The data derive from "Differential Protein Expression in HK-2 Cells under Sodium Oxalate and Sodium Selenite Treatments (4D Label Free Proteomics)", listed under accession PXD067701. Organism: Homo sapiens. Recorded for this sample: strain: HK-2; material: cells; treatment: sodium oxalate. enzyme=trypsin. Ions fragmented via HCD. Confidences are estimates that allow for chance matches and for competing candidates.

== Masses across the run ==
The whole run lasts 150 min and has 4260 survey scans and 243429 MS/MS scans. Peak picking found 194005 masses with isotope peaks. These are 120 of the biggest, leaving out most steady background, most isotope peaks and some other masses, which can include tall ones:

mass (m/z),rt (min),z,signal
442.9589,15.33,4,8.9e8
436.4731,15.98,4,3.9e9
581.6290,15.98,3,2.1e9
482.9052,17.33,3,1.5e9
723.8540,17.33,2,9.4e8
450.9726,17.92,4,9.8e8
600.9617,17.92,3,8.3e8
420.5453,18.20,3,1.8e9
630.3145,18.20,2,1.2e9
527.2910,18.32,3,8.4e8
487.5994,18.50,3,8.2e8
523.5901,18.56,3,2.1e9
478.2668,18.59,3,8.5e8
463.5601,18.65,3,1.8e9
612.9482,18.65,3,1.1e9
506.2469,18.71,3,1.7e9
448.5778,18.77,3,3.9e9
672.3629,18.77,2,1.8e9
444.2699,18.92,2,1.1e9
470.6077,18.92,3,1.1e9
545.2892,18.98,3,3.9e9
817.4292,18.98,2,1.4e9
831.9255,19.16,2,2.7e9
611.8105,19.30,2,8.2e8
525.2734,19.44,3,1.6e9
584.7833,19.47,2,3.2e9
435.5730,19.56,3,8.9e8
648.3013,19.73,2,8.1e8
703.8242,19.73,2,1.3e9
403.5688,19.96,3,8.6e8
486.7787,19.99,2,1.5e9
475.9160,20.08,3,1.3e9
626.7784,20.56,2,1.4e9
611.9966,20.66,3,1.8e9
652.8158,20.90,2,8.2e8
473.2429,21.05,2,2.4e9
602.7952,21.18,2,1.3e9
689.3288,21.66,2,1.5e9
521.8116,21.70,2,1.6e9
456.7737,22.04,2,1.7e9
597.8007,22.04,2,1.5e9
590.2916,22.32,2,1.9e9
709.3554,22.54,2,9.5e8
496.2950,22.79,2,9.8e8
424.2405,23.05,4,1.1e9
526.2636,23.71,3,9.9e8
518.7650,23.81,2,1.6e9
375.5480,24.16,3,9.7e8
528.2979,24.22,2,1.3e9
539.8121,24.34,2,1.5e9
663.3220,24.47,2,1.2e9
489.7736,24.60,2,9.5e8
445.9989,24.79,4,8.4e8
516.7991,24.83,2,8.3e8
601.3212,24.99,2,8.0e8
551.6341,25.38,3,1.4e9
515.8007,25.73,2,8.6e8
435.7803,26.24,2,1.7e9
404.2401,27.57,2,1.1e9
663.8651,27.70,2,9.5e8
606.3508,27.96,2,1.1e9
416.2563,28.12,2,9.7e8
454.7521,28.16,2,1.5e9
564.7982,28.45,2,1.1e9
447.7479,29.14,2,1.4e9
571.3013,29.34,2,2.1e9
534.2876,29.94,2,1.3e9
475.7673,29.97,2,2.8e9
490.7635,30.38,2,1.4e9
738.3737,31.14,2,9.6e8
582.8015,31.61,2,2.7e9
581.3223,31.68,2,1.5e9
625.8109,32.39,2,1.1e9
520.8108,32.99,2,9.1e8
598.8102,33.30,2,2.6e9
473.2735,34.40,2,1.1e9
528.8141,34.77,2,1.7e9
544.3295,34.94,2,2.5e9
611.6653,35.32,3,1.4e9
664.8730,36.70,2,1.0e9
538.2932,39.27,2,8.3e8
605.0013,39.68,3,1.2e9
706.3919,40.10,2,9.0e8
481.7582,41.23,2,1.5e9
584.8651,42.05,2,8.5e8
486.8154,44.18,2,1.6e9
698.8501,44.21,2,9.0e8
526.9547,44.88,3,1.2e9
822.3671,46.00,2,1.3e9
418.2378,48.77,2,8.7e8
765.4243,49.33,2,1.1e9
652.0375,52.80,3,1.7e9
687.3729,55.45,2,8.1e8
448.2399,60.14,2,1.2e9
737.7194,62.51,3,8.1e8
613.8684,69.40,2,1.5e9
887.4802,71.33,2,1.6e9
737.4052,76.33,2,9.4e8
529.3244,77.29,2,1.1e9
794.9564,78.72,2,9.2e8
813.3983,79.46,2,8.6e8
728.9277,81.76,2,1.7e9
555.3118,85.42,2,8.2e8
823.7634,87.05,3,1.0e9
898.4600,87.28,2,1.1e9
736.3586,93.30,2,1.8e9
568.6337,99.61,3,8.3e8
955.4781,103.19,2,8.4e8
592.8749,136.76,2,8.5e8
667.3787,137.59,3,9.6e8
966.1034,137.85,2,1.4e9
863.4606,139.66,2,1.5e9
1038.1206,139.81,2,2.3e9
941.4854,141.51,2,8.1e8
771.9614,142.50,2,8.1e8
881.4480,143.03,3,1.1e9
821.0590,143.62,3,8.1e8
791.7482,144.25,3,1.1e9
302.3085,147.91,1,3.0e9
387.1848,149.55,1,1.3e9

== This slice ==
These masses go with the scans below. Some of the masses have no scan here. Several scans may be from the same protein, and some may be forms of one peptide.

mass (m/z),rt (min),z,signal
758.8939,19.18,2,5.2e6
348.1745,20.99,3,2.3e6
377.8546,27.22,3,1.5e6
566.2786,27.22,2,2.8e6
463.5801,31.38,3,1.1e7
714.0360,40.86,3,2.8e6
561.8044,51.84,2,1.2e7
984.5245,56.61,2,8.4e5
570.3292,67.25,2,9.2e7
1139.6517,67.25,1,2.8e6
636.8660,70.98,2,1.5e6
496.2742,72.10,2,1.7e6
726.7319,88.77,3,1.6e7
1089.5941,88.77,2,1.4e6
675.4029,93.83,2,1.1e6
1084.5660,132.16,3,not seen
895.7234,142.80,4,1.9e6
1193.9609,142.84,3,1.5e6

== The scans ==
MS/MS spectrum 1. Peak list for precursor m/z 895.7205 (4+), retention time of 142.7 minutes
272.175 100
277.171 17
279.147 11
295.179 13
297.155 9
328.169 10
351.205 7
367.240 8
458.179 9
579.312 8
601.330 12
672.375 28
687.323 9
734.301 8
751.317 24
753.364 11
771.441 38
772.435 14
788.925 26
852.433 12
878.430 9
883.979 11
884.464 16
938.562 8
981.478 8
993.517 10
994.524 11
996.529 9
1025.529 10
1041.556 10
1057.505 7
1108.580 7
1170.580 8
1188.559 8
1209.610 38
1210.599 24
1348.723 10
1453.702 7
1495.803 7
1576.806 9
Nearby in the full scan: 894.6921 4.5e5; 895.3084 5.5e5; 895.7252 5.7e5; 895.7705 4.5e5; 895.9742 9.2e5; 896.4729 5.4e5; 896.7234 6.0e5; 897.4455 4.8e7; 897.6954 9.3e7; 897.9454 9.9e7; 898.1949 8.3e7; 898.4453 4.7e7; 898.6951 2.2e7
Marked peaks: y2+ (272.175) | y6-NH3++ (328.169) | internal PLGPVD (579.312) | y5+ (601.330) | y6+ (672.375) | b7+ (753.364) | y7+ (771.441) | b8+ (852.433) | y17++ (883.979) | b9+ (981.478) | y10+ (1041.556) | b11+ (1209.610) | b13+ (1453.702)
What it could be: {"SLTAGWHVELDPFTASTPLGPVDFGNVVATLDPR": "probable"}

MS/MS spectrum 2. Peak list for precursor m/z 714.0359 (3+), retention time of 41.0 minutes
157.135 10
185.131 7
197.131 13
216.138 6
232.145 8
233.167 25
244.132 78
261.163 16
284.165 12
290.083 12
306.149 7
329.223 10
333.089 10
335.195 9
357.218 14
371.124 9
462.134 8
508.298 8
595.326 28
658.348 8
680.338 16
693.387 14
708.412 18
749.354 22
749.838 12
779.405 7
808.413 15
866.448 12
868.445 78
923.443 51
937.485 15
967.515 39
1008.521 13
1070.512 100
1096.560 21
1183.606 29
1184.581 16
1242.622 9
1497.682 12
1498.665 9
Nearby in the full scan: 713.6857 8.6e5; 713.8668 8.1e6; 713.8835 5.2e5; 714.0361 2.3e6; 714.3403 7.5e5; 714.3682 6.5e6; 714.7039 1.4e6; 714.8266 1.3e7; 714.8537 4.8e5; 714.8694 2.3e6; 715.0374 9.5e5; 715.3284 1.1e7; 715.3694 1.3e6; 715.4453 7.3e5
Marked peaks: a2+ (233.167) | b2+ (261.163) | y12++ (749.354) | y8+ (1008.521) | y12+ (1497.682)
What it could be: {"FLSPVVPNYDNVHPNYHK": "possible"}

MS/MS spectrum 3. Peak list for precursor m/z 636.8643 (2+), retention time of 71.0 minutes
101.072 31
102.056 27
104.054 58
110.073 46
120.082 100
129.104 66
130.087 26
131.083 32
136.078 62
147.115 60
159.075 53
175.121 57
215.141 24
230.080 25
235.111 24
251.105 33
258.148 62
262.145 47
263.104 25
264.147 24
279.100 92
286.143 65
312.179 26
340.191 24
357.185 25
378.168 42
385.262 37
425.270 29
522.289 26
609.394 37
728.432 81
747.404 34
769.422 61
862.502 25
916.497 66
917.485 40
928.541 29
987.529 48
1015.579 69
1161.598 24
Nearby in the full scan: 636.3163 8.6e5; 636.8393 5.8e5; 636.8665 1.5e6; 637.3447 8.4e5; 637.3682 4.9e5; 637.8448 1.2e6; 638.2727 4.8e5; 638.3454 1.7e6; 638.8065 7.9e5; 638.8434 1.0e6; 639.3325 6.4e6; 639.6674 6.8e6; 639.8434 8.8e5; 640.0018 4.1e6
Marked peaks: imm E (102.056) | y1-H2O+ (129.104) | y1-NH3+ (130.087) | a2+ (131.083) | y1+ (147.115) | b2+ (159.075) | b3+ (258.148) | internal LPE (340.191) | y6+ (728.432) | y8+ (928.541) | y9+ (1015.579)
What it could be: {"SAVSSLPELLEK": "probable"}

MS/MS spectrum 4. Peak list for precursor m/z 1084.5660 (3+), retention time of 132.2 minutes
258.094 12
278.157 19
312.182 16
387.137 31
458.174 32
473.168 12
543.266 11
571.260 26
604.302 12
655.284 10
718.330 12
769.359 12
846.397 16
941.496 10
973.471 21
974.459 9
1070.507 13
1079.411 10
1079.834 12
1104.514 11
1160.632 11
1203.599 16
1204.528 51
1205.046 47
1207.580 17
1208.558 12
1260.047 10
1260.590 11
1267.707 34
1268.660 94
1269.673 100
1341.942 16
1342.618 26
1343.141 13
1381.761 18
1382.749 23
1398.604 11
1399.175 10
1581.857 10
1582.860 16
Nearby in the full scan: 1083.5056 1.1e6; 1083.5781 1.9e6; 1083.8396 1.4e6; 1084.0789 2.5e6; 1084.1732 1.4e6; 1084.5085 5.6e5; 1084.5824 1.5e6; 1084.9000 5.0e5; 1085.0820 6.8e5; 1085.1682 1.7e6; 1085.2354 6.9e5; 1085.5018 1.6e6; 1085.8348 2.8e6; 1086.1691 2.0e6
Marked peaks: y8+ (973.471) | y9+ (1104.514) | b10+ (1160.632)
What it could be: {"LLLHSDRDPIPDVPAVYFVMPTEENIDR": "possible"}

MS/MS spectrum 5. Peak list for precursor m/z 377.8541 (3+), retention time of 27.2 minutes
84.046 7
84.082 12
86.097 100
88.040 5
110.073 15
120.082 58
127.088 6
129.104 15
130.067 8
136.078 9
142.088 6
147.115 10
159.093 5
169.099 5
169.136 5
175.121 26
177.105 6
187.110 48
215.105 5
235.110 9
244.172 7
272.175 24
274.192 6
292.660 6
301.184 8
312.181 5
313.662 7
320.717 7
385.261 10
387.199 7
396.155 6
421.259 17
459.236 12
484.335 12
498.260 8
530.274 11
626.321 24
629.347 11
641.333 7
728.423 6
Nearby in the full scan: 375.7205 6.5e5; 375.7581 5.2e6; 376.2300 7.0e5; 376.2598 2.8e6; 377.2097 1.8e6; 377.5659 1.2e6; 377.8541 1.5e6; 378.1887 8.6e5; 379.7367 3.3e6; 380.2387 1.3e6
Marked peaks: a1+ (88.040) | imm H (110.073) | imm F (120.082) | imm W (159.093) | y1+ (175.121) | a2+ (187.110) | b2+ (215.105) | y2+ (312.181) | y5++ (313.662) | y6++ (387.199) | y3+ (498.260) | y5+ (626.321)
What it could be: {"DVSGFGAWHR": "confident"}

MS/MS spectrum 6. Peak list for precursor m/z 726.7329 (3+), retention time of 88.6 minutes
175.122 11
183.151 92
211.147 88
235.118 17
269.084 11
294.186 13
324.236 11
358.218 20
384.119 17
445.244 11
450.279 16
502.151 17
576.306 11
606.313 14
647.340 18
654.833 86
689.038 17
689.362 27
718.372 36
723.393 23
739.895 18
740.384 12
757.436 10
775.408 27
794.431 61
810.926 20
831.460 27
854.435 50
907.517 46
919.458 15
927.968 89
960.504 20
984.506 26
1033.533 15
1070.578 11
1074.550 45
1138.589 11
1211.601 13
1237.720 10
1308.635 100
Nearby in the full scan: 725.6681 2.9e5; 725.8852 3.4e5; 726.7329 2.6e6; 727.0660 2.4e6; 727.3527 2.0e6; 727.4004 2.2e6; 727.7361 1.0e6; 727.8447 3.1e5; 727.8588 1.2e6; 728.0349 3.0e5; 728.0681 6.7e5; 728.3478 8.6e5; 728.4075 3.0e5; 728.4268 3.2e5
Marked peaks: y1+ (175.122) | a2+ (183.151) | b2+ (211.147) | b3+ (324.236) | internal PIF (358.218) | y4+ (576.306) | y10++ (606.313) | y5+ (647.340) | y11++ (654.833) | y19+++ (689.038) | y6+ (718.372) | y13++ (739.895) | b8+ (757.436) | y14++ (775.408) | y15++ (810.926) | y7+ (831.460) | y16++ (854.435) | y17-NH3++ (919.458) | y17++ (927.968) | y8+ (960.504) | y18++ (984.506) | y9+ (1074.550) | y10+ (1211.601) | y11+ (1308.635)
What it could be: {"IPIFSAAGLPHNEIAAQIC(cam)R": "confident"}

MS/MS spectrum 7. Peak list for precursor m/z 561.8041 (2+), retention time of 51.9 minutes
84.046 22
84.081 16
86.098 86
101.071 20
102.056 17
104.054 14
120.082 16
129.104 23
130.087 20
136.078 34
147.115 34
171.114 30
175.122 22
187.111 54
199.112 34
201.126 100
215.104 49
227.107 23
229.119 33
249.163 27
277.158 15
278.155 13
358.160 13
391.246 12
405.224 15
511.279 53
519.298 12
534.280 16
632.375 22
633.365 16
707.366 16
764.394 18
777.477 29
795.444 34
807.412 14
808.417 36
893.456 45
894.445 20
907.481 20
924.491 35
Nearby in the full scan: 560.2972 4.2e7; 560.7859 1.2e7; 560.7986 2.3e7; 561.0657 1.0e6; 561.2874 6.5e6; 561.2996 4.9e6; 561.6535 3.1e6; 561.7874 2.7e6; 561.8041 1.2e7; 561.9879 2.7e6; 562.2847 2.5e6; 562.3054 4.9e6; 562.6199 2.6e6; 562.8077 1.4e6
Marked peaks: imm E-H2O (84.046) | imm K-NH3 (84.081) | imm L/I (86.098) | imm Q (101.071) | imm E (102.056) | imm M (104.054) | y1-H2O+ (129.104) | y1-NH3+ (130.087) | imm Y (136.078) | y1+ (147.115) | a2+ (171.114) | b2+ (199.112) | y2+ (278.155) | y3+ (391.246) | y8++ (511.279) | y4+ (519.298) | y5+ (632.375) | y6+ (795.444) | y7-NH3+ (907.481) | y7+ (924.491)
What it could be: {"TPEYLQLMK": "confident"}

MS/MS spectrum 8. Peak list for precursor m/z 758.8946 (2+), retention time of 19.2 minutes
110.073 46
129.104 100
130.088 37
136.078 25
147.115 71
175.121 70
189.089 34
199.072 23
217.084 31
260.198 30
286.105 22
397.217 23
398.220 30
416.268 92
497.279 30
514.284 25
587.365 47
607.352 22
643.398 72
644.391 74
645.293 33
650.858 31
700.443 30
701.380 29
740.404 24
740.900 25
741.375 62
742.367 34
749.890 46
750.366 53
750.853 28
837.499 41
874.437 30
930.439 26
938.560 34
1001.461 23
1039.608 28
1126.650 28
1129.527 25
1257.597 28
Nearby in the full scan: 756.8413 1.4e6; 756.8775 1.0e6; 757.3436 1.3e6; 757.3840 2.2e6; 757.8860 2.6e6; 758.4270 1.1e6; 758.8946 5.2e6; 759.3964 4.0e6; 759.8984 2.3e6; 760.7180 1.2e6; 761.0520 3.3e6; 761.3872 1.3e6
Marked peaks: imm H (110.073) | y1-H2O+ (129.104) | y1-NH3+ (130.088) | y1+ (147.115) | a2+ (189.089) | b2-H2O+ (199.072) | b2+ (217.084) | y2+ (260.198) | b3-H2O+ (286.105) | y5+ (587.365) | y12++ (650.858) | y6+ (700.443) | y13++ (701.380) | precursor-H2O++ (749.890) | precursor-NH3++ (750.366) | y7+ (837.499) | b9+ (930.439) | y8+ (938.560) | b10+ (1001.461) | y9+ (1039.608) | y10+ (1126.650) | b11+ (1129.527) | b12+ (1257.597)
What it could be: {"DTSSSTTHLAQQLK": "confident"}

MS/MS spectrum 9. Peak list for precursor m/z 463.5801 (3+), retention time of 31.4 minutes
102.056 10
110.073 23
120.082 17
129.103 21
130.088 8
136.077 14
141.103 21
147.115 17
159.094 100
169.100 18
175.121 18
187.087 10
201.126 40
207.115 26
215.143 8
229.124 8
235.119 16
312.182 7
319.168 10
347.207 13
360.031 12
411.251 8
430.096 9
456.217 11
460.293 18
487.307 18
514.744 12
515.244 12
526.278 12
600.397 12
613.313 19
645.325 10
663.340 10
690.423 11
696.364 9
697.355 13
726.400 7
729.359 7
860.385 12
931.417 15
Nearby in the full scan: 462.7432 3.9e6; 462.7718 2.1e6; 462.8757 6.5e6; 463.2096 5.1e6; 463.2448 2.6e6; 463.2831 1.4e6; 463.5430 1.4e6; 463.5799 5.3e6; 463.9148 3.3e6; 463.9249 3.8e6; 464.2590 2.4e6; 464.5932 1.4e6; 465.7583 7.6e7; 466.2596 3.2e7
Marked peaks: imm E (102.056) | imm H (110.073) | imm W (159.094) | y1+ (175.121) | b2+ (235.119) | y2+ (312.182) | y3+ (411.251) | y4+ (526.278) | y5+ (613.313) | b5-H2O+ (645.325) | y6+ (726.400)
What it could be: {"HPWLELSDVHR": "confident"}

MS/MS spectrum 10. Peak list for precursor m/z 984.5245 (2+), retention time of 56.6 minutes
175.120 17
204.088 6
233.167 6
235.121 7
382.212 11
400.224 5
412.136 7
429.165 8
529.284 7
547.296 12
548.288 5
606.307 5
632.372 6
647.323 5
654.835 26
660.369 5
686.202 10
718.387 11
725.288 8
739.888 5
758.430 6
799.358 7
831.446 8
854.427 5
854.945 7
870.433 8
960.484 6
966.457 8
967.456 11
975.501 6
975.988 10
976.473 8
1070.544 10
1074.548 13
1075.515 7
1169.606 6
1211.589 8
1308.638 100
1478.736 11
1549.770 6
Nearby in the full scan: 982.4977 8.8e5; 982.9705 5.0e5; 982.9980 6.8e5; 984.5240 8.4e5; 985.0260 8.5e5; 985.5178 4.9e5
Against scan 6, the neutral mass is about 210.14 Da lighter. Recurring here: that scan's y8+, y9+, y10+, y10++, y11+, y11++, y13++ and y16++. Moved by the same mass: scan 6's b8+ to 547.296 (b6+ here).
Marked peaks: y1+ (175.120) | a2+ (233.167) | b6-H2O+ (529.284) | b6+ (547.296) | y10++ (606.307) | a7+ (632.372) | y5+ (647.323) | y11++ (654.835) | b7+ (660.369) | y13++ (739.888) | y7+ (831.446) | y16++ (854.427) | y8+ (960.484) | precursor-H2O++ (975.501) | precursor-NH3++ (975.988) | y9+ (1074.548) | y10+ (1211.589) | y11+ (1308.638) | y13+ (1478.736) | y14+ (1549.770)
What it could be: {"IFSAAGLPHNEIAAQIC(cam)R": "confident"}

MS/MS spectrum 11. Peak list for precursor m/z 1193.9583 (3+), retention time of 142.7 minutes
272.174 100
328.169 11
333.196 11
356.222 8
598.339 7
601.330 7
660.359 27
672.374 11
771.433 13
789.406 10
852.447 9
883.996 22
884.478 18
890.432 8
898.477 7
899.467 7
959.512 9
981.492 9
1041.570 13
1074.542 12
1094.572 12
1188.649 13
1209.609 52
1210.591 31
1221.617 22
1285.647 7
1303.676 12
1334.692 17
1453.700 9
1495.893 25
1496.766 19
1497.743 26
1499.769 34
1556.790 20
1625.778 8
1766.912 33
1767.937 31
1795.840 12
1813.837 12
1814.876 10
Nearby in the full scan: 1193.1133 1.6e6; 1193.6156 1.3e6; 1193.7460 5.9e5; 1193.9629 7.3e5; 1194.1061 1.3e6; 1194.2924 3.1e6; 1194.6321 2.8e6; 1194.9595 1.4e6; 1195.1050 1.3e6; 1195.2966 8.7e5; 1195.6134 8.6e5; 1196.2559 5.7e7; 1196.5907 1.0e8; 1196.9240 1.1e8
Same neutral mass as scan 1, in a different charge state and at about the same time. The peaks in common include scan 1's b9+, b11+, b13+, y2+, y5+, y6+, y7+ and y10+.
Marked peaks: y2+ (272.174) | y6-NH3++ (328.169) | y5+ (601.330) | y6+ (672.374) | y7+ (771.433) | b8+ (852.447) | b9+ (981.492) | y10+ (1041.570) | b10+ (1094.572) | y11+ (1188.649) | b11+ (1209.609) | y12-H2O+ (1285.647) | y12+ (1303.676) | b13+ (1453.700) | y14+ (1499.769) | y15+ (1556.790) | b15+ (1625.778) | y17+ (1766.912) | b17-H2O+ (1795.840)
What it could be: {"SLTAGWHVELDPFTASTPLGPVDFGNVVATLDPR": "probable"}

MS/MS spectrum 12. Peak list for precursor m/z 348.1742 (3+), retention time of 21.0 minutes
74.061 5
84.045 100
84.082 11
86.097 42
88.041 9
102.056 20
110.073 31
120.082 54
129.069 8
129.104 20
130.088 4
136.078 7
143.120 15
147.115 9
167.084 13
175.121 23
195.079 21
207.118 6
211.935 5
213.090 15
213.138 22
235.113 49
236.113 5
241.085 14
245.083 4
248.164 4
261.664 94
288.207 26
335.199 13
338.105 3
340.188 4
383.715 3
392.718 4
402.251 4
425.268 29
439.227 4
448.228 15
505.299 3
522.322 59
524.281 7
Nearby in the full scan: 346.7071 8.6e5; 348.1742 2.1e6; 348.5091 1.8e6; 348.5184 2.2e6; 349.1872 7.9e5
Marked peaks: imm E-H2O (84.045) | imm L/I (86.097) | imm D (88.041) | a1+ (102.056) | imm H (110.073) | imm F (120.082) | y1+ (175.121) | y3++ (213.138) | b2-H2O+ (241.085) | internal ED (245.083) | y4++ (261.664) | y2+ (288.207) | y5++ (335.199) | y6++ (392.718) | y3+ (425.268) | y7-H2O++ (448.228) | y4-NH3+ (505.299) | y4+ (522.322)
What it could be: {"EEDFPHIR": "confident"}

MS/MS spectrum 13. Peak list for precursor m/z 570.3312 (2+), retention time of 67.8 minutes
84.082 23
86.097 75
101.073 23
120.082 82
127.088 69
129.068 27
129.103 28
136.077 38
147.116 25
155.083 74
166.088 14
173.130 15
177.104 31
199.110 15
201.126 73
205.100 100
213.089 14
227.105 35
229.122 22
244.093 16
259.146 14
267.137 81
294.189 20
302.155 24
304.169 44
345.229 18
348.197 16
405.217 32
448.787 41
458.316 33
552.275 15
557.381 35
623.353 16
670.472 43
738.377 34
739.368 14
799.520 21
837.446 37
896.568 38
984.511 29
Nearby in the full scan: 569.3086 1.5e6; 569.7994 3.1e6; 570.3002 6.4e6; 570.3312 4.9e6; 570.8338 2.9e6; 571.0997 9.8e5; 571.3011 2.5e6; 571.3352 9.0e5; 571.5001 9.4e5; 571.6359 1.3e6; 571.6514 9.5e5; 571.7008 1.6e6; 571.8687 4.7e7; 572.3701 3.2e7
Marked peaks: imm L/I (86.097) | a2+ (101.073) | b2+ (129.068) | b3+ (244.093) | y3+ (345.229) | y8++ (448.787) | y4+ (458.316) | y5+ (557.381) | y6+ (670.472) | y7+ (799.520) | y8+ (896.568)
What it could be: {"GADPELVLLGR": "confident"}

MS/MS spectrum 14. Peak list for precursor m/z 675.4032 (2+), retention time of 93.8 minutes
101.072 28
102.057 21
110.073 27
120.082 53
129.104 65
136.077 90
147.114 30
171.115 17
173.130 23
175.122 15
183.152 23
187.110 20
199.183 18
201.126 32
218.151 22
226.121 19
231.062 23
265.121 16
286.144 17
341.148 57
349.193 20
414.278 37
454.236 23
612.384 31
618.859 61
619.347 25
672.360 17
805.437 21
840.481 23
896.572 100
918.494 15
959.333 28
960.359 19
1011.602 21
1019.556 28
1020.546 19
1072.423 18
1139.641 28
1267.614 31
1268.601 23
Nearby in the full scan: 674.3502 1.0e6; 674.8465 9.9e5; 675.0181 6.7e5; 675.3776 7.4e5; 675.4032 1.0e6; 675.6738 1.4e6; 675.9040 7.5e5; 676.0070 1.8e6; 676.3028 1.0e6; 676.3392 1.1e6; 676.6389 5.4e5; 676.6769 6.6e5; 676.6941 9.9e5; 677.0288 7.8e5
Marked peaks: imm E (102.057) | y1+ (175.122) | a2+ (183.152) | internal PGA (226.121) | internal PGAD (341.148) | b5+ (454.236) | y12++ (618.859) | y8+ (896.572) | y9+ (1011.602) | y11+ (1139.641)
What it could be: {"LPGADPELVLLGR": "likely"}

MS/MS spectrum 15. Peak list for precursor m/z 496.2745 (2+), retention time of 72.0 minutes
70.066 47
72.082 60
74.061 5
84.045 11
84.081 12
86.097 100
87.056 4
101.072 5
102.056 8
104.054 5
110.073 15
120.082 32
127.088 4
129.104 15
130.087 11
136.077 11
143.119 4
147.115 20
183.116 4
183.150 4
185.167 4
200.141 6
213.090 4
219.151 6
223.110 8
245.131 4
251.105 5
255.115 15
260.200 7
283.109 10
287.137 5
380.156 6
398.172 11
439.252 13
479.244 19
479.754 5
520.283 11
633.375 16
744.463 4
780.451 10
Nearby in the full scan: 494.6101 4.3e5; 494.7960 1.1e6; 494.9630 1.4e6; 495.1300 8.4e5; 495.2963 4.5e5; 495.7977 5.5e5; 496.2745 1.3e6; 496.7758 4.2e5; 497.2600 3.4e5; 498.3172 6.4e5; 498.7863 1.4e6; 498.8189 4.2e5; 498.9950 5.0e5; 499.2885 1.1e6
Marked peaks: imm P (70.066) | imm E-H2O (84.045) | imm K-NH3 (84.081) | imm L/I (86.097) | a1+ (87.056) | imm E (102.056) | imm M (104.054) | imm F (120.082) | y1-H2O+ (129.104) | y1-NH3+ (130.087) | y1+ (147.115) | internal PF (245.131) | y2+ (260.200) | y7++ (439.252) | y4+ (520.283) | y5+ (633.375) | y6+ (780.451)
What it could be: {"NPFLEMIK": "confident"}

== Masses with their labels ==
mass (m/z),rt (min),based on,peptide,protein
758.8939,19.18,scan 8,DTSSSTTHLAQQLK,ANLN
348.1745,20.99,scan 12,EEDFPHIR,PDS5B
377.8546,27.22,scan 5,DVSGFGAWHR,ANLN
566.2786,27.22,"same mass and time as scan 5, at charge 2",DVSGFGAWHR,ANLN
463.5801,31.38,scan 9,HPWLELSDVHR,POLDIP2
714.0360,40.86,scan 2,FLSPVVPNYDNVHPNYHK (uncertain),"EIF3L, if the peptide is right"
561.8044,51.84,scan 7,TPEYLQLMK,ERLIN2
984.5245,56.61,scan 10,IFSAAGLPHNEIAAQIC(cam)R,ATP6V1B2 (or a close relative)
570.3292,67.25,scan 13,GADPELVLLGR,SELENOM
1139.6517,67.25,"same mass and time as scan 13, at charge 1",GADPELVLLGR,SELENOM
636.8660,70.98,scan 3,SAVSSLPELLEK,SCFD1
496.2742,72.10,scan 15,NPFLEMIK,PDS5B
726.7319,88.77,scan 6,IPIFSAAGLPHNEIAAQIC(cam)R,ATP6V1B2 (or a close relative)
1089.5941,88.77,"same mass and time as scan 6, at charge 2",IPIFSAAGLPHNEIAAQIC(cam)R,ATP6V1B2 (or a close relative)
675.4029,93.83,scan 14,LPGADPELVLLGR (uncertain),"SELENOM, if the peptide is right"
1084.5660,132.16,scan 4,LLLHSDRDPIPDVPAVYFVMPTEENIDR (uncertain),"SCFD1, if the peptide is right"
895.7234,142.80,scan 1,SLTAGWHVELDPFTASTPLGPVDFGNVVATLDPR,QPCTL
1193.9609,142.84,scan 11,SLTAGWHVELDPFTASTPLGPVDFGNVVATLDPR,QPCTL

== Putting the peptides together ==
- Scans 5 and 8: 2 peptides of Anillin (ANLN, Q9NQW6). These scans cover residues 415-428 and 995-1004 of its 1124 residues.
- Scans 6 and 10: 2 peptides of V-type proton ATPase subunit B, brain isoform (ATP6V1B2, P21281). These scans cover residues 189-208 of its 511 residues. Each could also come from a close relative.
- Scans 12 and 15: 2 peptides of Sister chromatid cohesion protein PDS5 homolog B (PDS5B, Q9NTI5). These scans cover residues 595-602 and 700-707 of its 1447 residues.